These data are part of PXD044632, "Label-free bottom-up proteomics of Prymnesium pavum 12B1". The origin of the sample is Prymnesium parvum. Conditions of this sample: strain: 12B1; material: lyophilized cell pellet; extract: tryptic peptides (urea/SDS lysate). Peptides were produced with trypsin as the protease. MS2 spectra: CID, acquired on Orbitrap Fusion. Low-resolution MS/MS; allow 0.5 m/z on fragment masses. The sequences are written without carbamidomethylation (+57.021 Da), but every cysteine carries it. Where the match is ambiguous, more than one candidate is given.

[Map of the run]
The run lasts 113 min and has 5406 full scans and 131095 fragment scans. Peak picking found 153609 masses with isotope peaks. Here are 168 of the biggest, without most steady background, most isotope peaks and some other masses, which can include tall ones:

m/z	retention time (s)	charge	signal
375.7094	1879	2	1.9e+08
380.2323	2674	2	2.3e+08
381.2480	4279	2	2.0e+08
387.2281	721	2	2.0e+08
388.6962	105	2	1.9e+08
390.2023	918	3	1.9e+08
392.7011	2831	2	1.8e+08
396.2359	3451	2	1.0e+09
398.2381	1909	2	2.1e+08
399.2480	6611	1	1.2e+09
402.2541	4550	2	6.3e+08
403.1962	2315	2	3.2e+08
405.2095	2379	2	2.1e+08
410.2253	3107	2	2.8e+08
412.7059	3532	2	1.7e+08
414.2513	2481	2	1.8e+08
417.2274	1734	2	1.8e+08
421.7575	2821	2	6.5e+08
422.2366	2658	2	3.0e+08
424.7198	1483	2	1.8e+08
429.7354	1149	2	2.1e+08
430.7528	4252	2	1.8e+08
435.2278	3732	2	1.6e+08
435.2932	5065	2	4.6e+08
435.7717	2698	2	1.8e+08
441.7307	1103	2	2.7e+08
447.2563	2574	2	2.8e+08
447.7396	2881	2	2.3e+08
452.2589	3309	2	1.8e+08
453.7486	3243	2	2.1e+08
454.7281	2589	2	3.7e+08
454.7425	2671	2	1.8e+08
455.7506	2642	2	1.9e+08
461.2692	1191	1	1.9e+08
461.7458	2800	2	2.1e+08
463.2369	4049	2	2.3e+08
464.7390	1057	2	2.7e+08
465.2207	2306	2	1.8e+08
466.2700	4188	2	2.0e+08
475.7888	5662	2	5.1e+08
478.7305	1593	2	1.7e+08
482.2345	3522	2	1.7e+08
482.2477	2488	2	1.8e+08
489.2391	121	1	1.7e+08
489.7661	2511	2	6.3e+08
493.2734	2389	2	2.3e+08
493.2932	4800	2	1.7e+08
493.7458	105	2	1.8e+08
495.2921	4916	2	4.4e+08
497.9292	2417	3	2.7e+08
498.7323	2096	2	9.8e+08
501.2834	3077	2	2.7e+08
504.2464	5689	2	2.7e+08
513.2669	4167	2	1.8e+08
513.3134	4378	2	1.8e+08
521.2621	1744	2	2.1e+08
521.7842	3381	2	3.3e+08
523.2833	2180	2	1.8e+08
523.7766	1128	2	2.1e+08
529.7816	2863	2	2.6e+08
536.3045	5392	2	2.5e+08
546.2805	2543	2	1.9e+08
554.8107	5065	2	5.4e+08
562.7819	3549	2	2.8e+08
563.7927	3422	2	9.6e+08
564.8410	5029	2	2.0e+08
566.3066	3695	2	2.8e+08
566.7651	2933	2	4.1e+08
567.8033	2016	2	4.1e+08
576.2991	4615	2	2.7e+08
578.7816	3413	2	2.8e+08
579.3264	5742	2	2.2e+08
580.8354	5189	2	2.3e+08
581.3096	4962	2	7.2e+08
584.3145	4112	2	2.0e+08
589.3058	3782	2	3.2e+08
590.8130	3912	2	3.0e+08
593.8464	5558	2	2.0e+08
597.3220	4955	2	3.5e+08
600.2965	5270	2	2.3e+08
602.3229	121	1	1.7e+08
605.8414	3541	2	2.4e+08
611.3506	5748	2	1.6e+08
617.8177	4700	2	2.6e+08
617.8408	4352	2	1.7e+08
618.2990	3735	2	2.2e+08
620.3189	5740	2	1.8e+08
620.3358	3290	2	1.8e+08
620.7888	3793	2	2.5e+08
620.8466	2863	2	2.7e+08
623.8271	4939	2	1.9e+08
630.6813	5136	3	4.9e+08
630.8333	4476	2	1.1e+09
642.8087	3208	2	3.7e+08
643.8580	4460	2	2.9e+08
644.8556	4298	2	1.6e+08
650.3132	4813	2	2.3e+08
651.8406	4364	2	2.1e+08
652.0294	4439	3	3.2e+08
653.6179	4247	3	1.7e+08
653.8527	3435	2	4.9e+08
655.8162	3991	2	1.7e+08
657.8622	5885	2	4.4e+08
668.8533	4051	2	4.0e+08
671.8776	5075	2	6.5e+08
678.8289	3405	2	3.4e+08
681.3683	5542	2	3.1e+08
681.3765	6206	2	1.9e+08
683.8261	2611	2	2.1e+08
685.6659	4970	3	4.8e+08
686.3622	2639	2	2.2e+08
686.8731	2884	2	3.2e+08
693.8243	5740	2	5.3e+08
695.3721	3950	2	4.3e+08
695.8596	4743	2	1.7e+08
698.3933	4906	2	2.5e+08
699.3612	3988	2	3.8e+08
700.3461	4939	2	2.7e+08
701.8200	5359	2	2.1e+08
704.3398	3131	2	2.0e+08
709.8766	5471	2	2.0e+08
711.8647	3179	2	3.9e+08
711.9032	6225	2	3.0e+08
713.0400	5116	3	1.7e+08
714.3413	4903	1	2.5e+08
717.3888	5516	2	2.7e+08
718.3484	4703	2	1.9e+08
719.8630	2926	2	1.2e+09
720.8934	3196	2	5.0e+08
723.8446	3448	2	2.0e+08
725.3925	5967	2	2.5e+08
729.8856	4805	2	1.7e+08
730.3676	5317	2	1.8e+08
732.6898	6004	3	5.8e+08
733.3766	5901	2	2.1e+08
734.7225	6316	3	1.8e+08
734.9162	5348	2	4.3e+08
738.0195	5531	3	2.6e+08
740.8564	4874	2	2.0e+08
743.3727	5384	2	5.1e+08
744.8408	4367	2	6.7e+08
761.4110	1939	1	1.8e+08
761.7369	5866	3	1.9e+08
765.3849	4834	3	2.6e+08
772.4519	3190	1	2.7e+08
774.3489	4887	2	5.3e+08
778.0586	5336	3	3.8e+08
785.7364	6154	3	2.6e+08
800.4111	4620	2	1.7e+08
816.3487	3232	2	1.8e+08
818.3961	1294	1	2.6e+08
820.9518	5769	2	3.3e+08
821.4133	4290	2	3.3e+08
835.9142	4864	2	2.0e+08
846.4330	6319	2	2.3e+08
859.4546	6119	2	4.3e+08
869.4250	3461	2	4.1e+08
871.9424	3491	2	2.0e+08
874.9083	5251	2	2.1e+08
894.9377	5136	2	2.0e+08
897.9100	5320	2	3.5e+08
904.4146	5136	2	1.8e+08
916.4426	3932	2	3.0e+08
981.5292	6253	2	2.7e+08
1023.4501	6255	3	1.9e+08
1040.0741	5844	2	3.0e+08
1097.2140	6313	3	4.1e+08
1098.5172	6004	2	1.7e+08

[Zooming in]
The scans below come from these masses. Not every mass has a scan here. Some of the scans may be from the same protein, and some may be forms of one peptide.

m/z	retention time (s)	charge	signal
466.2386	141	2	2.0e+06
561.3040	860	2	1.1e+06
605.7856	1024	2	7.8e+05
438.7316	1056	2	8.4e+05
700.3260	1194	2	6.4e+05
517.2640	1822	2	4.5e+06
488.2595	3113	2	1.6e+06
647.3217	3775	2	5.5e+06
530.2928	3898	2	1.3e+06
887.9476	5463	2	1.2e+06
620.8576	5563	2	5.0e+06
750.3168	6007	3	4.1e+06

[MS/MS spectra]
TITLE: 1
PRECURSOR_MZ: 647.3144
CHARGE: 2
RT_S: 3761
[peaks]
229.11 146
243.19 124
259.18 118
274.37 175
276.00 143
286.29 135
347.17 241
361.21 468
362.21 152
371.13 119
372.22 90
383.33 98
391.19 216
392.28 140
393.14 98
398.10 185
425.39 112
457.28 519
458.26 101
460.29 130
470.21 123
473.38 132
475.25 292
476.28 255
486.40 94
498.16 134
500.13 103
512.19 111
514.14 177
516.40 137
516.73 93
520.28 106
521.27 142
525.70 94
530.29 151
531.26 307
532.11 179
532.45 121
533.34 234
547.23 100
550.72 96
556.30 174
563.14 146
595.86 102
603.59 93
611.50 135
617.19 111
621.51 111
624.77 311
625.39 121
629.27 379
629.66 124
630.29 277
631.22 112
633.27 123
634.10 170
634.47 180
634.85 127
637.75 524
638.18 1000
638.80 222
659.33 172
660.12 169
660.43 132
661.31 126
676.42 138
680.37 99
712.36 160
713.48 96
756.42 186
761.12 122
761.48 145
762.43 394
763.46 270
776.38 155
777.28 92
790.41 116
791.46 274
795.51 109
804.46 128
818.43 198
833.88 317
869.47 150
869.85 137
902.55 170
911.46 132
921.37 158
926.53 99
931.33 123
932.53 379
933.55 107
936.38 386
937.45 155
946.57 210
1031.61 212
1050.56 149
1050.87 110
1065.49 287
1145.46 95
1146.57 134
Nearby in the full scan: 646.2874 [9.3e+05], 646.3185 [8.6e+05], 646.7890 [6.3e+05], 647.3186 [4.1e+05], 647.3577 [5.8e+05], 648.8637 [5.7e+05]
Fragment assignments:
| m/z | ion |
|---|---|
| 347.17 | y3 +GDR |
| 476.28 | y4 +E |
| 676.42 | y6 +IS |
| 804.46 | y7 +Q |
| 932.53 | y8 +Q |
| 1031.61 | y9 +V |
| 361.21 | b3 +FNV |
| 946.57 | b8 |
| 659.33 | y6-NH3 |
| 638.18 | p-H2O^2 |
| 362.21 | b3 isotope |
| 933.55 | y8 isotope |
Possible peptides: {"FNVQQISEGDR picked at isotope +1": 0.90}

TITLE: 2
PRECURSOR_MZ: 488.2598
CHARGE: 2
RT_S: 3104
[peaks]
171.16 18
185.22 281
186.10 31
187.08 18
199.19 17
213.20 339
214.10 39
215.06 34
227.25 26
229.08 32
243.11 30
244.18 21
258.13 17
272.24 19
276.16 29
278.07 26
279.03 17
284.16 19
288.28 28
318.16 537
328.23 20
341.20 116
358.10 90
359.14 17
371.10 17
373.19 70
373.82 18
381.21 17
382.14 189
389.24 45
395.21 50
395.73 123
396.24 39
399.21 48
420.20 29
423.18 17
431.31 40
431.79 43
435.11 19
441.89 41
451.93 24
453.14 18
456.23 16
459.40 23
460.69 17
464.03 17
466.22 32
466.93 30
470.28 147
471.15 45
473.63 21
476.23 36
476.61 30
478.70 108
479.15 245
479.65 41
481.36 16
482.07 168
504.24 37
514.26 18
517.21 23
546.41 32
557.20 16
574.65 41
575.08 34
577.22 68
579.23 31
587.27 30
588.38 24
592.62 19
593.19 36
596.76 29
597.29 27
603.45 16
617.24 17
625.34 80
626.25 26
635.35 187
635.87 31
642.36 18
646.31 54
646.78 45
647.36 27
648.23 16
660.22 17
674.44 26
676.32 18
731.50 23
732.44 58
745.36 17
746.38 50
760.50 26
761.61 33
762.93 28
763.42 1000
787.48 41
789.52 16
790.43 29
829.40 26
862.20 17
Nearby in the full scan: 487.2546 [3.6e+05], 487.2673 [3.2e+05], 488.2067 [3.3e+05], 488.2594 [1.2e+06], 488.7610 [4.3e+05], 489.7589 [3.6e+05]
Fragment assignments:
| m/z | ion |
|---|---|
| 276.16 | y2 +EK |
| 389.24 | y3 +I |
| 504.24 | y4 +D |
| 635.35 | y5 +M |
| 318.16 | y5^2 |
| 763.42 | y6 +Q |
| 382.14 | y6^2 |
| 213.20 | b2 +LV |
| 341.20 | b3 +Q |
| 587.27 | b5 +MD |
| 829.40 | b7 +IE |
| 746.38 | y6-NH3 |
| 185.22 | a2 |
| 479.15 | p-H2O^2 |
Possible peptides: {"LVQMDIEK": 0.99}

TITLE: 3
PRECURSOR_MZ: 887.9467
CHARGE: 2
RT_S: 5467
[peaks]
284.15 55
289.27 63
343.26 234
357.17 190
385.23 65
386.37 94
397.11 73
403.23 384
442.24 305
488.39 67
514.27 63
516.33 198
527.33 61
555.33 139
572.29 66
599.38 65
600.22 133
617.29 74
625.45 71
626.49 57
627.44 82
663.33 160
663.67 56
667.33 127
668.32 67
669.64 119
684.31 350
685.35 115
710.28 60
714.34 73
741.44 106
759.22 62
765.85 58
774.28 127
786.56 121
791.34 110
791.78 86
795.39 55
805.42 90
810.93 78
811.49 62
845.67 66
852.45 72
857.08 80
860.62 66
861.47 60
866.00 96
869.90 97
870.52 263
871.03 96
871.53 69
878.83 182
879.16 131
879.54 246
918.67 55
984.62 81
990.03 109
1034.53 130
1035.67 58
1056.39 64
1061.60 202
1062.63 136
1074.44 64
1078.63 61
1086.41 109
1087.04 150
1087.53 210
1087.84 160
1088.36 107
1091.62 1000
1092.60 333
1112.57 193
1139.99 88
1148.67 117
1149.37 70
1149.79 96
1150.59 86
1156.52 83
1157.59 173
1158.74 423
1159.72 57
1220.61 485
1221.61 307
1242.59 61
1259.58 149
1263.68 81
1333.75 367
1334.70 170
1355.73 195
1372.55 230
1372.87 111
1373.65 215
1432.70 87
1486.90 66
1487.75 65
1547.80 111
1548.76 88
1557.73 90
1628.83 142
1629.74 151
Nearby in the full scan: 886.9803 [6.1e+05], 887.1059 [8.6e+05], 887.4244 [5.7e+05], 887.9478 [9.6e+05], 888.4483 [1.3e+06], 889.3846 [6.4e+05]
Fragment assignments: none made
Possible peptides: unassigned

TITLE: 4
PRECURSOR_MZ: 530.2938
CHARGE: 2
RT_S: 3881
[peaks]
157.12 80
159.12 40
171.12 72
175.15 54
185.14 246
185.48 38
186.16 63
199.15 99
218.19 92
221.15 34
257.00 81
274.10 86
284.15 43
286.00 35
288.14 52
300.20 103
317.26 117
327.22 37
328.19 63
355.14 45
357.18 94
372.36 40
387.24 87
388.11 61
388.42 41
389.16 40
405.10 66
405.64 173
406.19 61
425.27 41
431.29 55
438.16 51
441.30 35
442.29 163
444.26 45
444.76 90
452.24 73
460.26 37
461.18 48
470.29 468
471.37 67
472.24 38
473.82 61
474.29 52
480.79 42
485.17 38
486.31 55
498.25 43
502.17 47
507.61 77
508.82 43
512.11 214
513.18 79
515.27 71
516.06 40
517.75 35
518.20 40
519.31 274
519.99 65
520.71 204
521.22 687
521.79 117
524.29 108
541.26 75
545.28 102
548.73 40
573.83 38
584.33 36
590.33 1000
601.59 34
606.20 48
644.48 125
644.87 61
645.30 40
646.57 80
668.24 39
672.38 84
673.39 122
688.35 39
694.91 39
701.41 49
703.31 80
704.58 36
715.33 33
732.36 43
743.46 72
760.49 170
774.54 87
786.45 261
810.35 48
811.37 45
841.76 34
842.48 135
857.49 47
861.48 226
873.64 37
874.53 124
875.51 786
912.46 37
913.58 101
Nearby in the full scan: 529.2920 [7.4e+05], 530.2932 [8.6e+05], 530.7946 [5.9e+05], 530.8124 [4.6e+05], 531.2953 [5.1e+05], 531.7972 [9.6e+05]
Fragment assignments:
| m/z | ion |
|---|---|
| 218.19 | y2 +AK |
| 317.26 | y3 +V |
| 519.31 | y5 +MA |
| 590.33 | y6 +A |
| 703.31 | y7 +I |
| 760.49 | y8 +G |
| 875.51 | y9 +D |
| 185.14 | b2 +LA |
| 300.20 | b3 +D |
| 357.18 | b4 +G |
| 470.29 | b5 +I |
| 541.26 | b6 +A |
| 672.38 | b7 +M |
| 842.48 | b9 +AV |
| 913.58 | b10 +A |
| 857.49 | y9-H2O |
| 452.24 | b5-H2O |
| 157.12 | a2 |
| 442.29 | a5 |
| 521.22 | p-H2O^2 |
| 471.37 | b5 isotope |
Possible peptides: {"LADGIAMAVAK": 0.99}

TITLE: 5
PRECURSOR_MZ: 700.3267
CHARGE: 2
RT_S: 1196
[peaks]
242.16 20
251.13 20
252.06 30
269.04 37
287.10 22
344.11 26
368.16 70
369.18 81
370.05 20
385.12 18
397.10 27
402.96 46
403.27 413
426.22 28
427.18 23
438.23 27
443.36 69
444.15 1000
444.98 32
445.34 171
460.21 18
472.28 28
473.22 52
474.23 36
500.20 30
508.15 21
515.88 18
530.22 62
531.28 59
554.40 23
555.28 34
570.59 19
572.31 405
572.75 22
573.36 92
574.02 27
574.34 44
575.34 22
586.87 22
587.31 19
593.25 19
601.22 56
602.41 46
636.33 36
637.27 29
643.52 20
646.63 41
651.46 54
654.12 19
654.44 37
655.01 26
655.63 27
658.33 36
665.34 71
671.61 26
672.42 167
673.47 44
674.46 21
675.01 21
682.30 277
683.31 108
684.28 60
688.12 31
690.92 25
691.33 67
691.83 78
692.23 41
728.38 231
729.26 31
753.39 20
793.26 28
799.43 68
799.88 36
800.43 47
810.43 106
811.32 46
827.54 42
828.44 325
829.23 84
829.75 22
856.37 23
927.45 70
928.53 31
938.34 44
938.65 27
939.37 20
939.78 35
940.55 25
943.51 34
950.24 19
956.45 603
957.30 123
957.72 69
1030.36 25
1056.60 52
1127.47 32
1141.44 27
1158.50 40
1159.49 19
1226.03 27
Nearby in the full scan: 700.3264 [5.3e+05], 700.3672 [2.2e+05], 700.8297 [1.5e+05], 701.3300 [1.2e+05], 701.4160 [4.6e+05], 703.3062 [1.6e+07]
Fragment assignments:
| m/z | ion |
|---|---|
| 444.15 | y4 |
| 572.31 | y5 +Q |
| 728.38 | y7 +GV |
| 799.43 | y8 +A |
| 927.45 | y9 +Q |
| 1056.60 | y10 +E |
| 1127.47 | y11 +A |
| 344.11 | b4 |
| 473.22 | b5 +E |
| 601.22 | b6 +Q |
| 828.44 | b9 +AGV |
| 956.45 | b10 +Q |
| 426.22 | y4-H2O |
| 810.43 | b9-H2O |
| 444.98 | y4 isotope |
| 957.30 | b10 isotope |
Possible peptides: {"GSQAEQAGVQPGDR": 0.99}

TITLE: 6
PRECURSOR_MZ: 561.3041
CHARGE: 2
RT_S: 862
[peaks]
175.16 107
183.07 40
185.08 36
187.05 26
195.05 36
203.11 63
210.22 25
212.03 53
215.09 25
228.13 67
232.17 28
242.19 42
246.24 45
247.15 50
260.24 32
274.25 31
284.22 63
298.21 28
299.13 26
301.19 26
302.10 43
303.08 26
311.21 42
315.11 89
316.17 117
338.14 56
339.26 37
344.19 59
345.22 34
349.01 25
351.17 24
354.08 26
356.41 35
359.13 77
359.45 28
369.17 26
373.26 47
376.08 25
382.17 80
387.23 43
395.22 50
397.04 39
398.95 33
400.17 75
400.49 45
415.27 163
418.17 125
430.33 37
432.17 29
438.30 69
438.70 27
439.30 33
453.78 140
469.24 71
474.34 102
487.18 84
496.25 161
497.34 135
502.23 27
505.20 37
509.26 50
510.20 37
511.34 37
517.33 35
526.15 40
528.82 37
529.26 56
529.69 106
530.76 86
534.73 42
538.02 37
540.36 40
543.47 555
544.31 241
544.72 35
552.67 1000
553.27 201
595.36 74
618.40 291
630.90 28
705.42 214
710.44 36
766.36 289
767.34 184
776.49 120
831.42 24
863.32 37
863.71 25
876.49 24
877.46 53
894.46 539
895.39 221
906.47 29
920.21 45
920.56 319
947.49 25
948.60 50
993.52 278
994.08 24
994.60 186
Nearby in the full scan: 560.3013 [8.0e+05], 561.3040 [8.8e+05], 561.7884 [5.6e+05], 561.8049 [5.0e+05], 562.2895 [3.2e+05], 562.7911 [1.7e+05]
Fragment assignments:
| m/z | ion |
|---|---|
| 175.16 | y1 +R |
| 232.17 | y2 +G |
| 496.25 | y4 +TY |
| 595.36 | y5 +V |
| 766.36 | y7 +GN |
| 894.46 | y8 +Q |
| 993.52 | y9 +V |
| 228.13 | b2 +KV |
| 947.49 | b9 |
| 474.34 | b9^2 |
| 215.09 | y2-NH3 |
| 876.49 | y8-H2O |
| 877.46 | y8-NH3 |
| 210.22 | b2-H2O |
| 338.14 | b3-H2O |
| 509.26 | b5-H2O |
| 710.44 | b7-NH3 |
| 552.67 | p-H2O^2 |
| 553.27 | p-NH3^2 |
| 767.34 | y7 isotope |
| 895.39 | y8 isotope |
Possible peptides: {"KVQGNVTYGR": 0.99}

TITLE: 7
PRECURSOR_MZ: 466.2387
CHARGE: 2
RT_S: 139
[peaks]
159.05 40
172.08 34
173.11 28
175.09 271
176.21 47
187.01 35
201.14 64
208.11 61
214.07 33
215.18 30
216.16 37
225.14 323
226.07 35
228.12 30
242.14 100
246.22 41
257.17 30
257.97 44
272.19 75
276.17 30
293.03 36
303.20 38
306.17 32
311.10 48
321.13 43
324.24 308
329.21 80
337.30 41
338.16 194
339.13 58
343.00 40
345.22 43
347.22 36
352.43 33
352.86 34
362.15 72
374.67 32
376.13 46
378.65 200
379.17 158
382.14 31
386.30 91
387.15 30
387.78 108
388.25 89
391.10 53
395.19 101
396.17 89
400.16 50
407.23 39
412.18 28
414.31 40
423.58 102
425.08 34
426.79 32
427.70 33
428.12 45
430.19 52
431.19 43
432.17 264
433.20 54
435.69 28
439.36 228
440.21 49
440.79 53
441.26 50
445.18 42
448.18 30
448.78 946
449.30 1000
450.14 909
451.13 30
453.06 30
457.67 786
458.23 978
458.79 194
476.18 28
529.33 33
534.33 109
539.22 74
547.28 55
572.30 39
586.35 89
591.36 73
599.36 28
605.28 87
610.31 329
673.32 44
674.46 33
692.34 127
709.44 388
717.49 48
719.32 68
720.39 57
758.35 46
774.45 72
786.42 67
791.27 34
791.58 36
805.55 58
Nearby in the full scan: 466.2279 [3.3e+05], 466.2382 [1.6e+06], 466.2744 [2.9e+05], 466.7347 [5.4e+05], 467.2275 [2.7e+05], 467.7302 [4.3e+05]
Fragment assignments: none made
Possible peptides: not identified

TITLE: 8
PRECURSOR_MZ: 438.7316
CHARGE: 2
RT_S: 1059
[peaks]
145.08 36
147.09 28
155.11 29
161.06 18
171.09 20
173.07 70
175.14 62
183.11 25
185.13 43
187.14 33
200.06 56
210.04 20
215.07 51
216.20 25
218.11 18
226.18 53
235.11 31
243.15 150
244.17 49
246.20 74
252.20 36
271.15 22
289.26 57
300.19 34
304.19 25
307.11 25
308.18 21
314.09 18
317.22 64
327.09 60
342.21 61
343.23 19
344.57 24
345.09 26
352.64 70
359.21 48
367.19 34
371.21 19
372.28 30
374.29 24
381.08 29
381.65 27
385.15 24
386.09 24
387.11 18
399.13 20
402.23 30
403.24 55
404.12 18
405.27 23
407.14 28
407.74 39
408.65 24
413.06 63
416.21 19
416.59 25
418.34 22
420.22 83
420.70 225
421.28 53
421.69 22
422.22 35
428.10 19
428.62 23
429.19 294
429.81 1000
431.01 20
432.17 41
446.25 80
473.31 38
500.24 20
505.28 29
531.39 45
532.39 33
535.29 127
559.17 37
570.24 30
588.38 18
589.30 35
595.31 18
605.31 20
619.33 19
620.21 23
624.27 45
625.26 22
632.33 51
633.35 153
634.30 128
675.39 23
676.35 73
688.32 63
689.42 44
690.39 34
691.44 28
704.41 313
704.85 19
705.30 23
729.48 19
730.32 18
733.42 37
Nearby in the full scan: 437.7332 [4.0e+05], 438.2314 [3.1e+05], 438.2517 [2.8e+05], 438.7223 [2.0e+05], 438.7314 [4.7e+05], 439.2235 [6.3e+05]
Fragment assignments:
| m/z | ion |
|---|---|
| 147.09 | y1 +K |
| 289.26 | y3 +AA |
| 473.31 | y5 +AL |
| 633.35 | y6 +C |
| 704.41 | y7 +A |
| 173.07 | b2 +AT |
| 155.11 | b2-H2O |
| 226.18 | b3-H2O |
| 145.08 | a2 |
| 429.81 | p-H2O^2 |
Possible peptides: {"ATACALAAK": 0.98}

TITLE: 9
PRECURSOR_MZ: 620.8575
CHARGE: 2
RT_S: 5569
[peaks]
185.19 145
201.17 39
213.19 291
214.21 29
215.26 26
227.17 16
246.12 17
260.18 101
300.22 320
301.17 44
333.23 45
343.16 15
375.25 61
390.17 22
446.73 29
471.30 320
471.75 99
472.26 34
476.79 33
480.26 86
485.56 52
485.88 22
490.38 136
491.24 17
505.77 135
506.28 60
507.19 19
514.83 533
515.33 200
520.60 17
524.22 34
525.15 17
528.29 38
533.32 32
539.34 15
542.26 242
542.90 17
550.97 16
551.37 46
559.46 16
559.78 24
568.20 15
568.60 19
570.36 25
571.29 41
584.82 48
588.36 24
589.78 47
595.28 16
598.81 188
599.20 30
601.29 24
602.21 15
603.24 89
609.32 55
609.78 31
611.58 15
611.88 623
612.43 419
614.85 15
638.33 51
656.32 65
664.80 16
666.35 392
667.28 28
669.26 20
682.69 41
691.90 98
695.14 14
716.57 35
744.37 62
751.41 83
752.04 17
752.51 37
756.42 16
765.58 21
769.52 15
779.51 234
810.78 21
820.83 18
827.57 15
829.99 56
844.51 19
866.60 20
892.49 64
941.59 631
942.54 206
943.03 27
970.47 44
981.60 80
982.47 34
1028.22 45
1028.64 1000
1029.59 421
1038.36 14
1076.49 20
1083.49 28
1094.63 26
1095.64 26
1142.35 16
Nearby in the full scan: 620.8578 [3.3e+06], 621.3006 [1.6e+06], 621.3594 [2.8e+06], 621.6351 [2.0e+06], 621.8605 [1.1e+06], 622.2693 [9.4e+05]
Fragment assignments:
| m/z | ion |
|---|---|
| 260.18 | y2 +LK |
| 375.25 | y3 +D |
| 490.38 | y4 +D |
| 603.24 | y5 +L |
| 716.57 | y6 +L |
| 941.59 | y8 +PQ |
| 471.30 | y8^2 |
| 1028.64 | y9 +S |
| 514.83 | y9^2 |
| 213.19 | b2 +VL |
| 300.22 | b3 +S |
| 638.33 | b6 +PQL |
| 751.41 | b7 +L |
| 866.60 | b8 +D |
| 981.60 | b9 +D |
| 1094.63 | b10 +L |
| 505.77 | y9-H2O^2 |
| 185.19 | a2 |
| 611.88 | p-H2O^2 |
| 491.24 | y4 isotope |
| 942.54 | y8 isotope |
| 982.47 | b9 isotope |
| 1029.59 | y9 isotope |
Possible peptides: {"VLSPQLLDDLK": 0.99}

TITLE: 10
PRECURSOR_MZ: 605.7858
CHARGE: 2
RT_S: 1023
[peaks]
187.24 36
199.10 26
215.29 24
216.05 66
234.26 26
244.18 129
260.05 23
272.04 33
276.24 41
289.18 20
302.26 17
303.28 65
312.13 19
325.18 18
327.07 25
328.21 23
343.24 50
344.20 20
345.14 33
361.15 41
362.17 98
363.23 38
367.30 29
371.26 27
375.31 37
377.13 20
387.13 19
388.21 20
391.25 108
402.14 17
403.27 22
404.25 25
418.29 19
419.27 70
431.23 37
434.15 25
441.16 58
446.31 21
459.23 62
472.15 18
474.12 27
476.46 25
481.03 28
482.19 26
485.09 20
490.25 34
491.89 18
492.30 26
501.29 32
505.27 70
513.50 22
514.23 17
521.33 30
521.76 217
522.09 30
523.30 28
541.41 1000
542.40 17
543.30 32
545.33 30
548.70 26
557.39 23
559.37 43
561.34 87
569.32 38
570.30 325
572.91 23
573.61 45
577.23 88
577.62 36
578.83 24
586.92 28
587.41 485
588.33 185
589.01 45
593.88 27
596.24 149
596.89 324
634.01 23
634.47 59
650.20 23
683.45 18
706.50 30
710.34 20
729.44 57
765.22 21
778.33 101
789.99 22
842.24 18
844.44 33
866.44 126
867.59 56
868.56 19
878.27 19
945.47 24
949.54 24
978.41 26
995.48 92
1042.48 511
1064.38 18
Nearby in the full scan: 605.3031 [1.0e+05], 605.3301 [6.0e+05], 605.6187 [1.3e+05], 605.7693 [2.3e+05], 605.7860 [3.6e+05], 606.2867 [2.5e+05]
Fragment assignments:
| m/z | ion |
|---|---|
| 404.25 | y4 |
| 501.29 | y5 +P |
| 729.44 | y7 +NN |
| 844.44 | y8 +D |
| 945.47 | y9 +T |
| 1042.48 | y10 +P |
| 521.76 | y10^2 |
| 570.30 | y11^2 +P |
| 367.30 | b4 |
| 596.24 | b6 +DN |
| 710.34 | b7 +N |
| 949.54 | b10 +PAA |
| 244.18 | y2-H2O |
| 561.34 | y11-H2O^2 |
| 596.89 | p-H2O^2 |
Possible peptides: {"APPTDNNPAADK": 0.99}

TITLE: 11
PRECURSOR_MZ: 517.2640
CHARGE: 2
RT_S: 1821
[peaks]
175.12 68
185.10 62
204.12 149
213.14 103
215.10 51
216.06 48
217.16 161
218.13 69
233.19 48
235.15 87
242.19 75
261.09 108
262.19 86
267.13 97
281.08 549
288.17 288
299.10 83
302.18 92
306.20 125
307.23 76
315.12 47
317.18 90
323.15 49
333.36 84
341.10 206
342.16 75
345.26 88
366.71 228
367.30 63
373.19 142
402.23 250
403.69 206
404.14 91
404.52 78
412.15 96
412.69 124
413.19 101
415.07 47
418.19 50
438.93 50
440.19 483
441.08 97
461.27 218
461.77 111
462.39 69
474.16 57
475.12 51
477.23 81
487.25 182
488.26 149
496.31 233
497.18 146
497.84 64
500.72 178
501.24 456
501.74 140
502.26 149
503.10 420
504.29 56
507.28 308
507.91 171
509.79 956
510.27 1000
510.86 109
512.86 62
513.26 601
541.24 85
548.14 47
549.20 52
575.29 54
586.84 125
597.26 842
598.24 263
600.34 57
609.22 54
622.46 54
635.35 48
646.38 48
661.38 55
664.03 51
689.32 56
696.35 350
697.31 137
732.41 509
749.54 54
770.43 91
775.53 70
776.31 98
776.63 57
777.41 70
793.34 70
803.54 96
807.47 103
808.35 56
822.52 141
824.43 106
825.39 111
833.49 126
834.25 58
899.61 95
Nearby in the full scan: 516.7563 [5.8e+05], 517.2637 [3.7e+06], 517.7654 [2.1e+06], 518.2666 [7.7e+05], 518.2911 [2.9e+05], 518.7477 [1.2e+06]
Fragment assignments: none made
Possible peptides: unassigned

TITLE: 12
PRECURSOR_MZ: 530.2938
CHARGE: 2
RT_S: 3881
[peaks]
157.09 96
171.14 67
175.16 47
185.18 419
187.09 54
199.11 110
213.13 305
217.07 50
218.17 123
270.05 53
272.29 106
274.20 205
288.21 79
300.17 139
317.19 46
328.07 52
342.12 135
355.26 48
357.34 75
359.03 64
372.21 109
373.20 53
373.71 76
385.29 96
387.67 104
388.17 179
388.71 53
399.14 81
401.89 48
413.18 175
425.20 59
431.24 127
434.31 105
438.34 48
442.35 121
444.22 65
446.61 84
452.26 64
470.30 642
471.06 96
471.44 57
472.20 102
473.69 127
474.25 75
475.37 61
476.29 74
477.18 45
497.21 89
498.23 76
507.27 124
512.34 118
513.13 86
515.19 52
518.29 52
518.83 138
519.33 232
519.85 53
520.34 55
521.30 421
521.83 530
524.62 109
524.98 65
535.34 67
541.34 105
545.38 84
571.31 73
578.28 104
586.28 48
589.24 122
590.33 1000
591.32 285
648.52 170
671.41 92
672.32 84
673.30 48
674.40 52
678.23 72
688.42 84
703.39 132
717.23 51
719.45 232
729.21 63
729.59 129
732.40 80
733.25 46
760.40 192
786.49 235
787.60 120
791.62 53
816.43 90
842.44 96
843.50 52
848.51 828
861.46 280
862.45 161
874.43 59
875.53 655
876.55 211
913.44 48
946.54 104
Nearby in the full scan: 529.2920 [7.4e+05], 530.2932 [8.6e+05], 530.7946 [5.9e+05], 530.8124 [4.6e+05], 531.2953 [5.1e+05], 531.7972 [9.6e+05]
The same precursor as scan 4 and at about the same time. The peaks in common include that scan's b10, y2, y3, y5, y6, y7, y8 and y9.
Fragment assignments:
| m/z | ion |
|---|---|
| 218.17 | y2 +AK |
| 317.19 | y3 +V |
| 388.17 | y4 +A |
| 519.33 | y5 +M |
| 590.33 | y6 +A |
| 703.39 | y7 +I |
| 760.40 | y8 +G |
| 875.53 | y9 +D |
| 946.54 | y10 +A |
| 185.18 | b2 +LA |
| 300.17 | b3 +D |
| 470.30 | b5 +GI |
| 541.34 | b6 +A |
| 842.44 | b9 +MAV |
| 913.44 | b10 +A |
| 452.26 | b5-H2O |
| 157.09 | a2 |
| 521.30 | p-H2O^2 |
| 591.32 | y6 isotope |
| 843.50 | b9 isotope |
| 876.55 | y9 isotope |
Possible peptides: {"LADGIAMAVAK": 0.99}

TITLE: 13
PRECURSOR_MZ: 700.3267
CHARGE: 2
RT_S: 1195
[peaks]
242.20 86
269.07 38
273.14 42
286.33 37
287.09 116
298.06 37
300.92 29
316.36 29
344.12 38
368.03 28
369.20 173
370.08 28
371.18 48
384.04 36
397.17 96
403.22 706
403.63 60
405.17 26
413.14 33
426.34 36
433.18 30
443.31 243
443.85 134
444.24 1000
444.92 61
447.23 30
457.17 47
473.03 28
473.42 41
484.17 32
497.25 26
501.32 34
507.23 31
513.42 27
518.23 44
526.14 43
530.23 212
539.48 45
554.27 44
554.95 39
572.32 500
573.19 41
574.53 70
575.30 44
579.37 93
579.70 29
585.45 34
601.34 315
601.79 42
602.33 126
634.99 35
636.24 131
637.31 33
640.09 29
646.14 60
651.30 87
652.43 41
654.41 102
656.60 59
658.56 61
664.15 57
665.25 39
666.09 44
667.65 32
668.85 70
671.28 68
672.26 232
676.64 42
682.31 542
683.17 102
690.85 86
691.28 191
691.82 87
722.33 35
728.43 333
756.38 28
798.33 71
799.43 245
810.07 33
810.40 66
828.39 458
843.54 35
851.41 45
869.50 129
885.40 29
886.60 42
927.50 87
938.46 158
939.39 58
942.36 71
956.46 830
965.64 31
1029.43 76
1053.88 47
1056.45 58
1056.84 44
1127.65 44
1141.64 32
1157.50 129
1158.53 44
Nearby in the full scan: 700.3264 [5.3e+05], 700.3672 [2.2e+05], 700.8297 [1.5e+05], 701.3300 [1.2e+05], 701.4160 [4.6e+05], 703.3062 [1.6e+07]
The same precursor as scan 5 and at about the same time. Shared peaks include that scan's b10, y4, y5, y7, y8, y9, y10 and y11.
Fragment assignments:
| m/z | ion |
|---|---|
| 444.24 | y4 |
| 572.32 | y5 +Q |
| 671.28 | y6 +V |
| 728.43 | y7 +G |
| 799.43 | y8 +A |
| 927.50 | y9 +Q |
| 1056.45 | y10 +E |
| 1127.65 | y11 +A |
| 344.12 | b4 |
| 601.34 | b6 +EQ |
| 672.26 | b7 +A |
| 828.39 | b9 +GV |
| 956.46 | b10 +Q |
| 554.27 | y5-H2O |
| 810.40 | b9-H2O |
| 938.46 | b10-H2O |
| 654.41 | y6-NH3 or b7-H2O |
| 691.28 | p-H2O^2 |
Possible peptides: {"GSQAEQAGVQPGDR": 0.99}

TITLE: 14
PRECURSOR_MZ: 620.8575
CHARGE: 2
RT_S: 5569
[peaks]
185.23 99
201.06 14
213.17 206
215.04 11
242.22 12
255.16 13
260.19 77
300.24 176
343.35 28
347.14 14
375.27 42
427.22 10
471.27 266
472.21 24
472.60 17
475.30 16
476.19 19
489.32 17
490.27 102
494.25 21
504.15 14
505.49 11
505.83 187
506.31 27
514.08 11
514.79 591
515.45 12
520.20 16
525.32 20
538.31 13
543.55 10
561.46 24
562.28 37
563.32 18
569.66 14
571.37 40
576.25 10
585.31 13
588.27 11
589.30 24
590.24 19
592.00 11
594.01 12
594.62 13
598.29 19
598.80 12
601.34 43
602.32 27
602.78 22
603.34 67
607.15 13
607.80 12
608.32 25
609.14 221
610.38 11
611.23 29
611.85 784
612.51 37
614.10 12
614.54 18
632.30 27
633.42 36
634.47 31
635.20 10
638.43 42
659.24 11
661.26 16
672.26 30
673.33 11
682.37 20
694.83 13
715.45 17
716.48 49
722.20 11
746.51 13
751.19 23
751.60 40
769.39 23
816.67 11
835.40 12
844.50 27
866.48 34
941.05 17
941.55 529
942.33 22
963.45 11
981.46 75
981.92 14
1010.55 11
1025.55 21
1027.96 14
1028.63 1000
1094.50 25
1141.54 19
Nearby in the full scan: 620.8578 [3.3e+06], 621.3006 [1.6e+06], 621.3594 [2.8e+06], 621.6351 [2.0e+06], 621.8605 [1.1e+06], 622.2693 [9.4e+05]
Same precursor as scan 9 and at about the same time. The peaks in common include that scan's y3, y4, y5, y6, y8, y8^2, y9 and y9^2.
Fragment assignments:
| m/z | ion |
|---|---|
| 260.19 | y2 +LK |
| 375.27 | y3 +D |
| 490.27 | y4 +D |
| 603.34 | y5 +L |
| 716.48 | y6 +L |
| 844.50 | y7 +Q |
| 941.55 | y8 +P |
| 471.27 | y8^2 |
| 1028.63 | y9 +S |
| 514.79 | y9^2 |
| 571.37 | y10^2 +L |
| 213.17 | b2 +VL |
| 300.24 | b3 +S |
| 525.32 | b5 +PQ |
| 638.43 | b6 +L |
| 751.60 | b7 +L |
| 866.48 | b8 +D |
| 981.46 | b9 +D |
| 1094.50 | b10 +L |
| 505.83 | y9-H2O^2 |
| 185.23 | a2 |
| 611.85 | p-H2O^2 |
Possible peptides: {"VLSPQLLDDLK": 0.99}

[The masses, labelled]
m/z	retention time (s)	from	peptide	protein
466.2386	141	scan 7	no label	-
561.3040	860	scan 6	KVQGNVTYGR	Uncharacterized protein (A0AB34JM08)
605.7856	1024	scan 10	APPTDNNPAADK	NAD(+) ADP-ribosyltransferase (A0AB34J1Z4)
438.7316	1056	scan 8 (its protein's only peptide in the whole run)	ATACALAAK	Uncharacterized protein (A0AB34IVP2) (rests on one peptide)
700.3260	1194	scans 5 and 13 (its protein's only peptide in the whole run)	GSQAEQAGVQPGDR	PDZ domain-containing protein (A0AB34K717) (rests on one peptide)
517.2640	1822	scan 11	no label	-
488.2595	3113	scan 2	LVQMDIEK	NAD(+) ADP-ribosyltransferase (A0AB34J1Z4)
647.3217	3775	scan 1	FNVQQISEGDR picked at isotope +1	-
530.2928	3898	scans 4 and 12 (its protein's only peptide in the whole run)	LADGIAMAVAK	(d)CMP kinase (A0AB34K5P1) (rests on one peptide)
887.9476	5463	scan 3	no label	-
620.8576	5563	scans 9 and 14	VLSPQLLDDLK	NAD(+) ADP-ribosyltransferase (A0AB34J1Z4)
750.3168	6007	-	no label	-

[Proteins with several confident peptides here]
- Scans 2, 9, 10 and 14: 3 peptides of NAD(+) ADP-ribosyltransferase (AB1Y20_005782, A0AB34J1Z4). These scans cover residues 27-37, 115-126 and 142-149 of its 316 residues.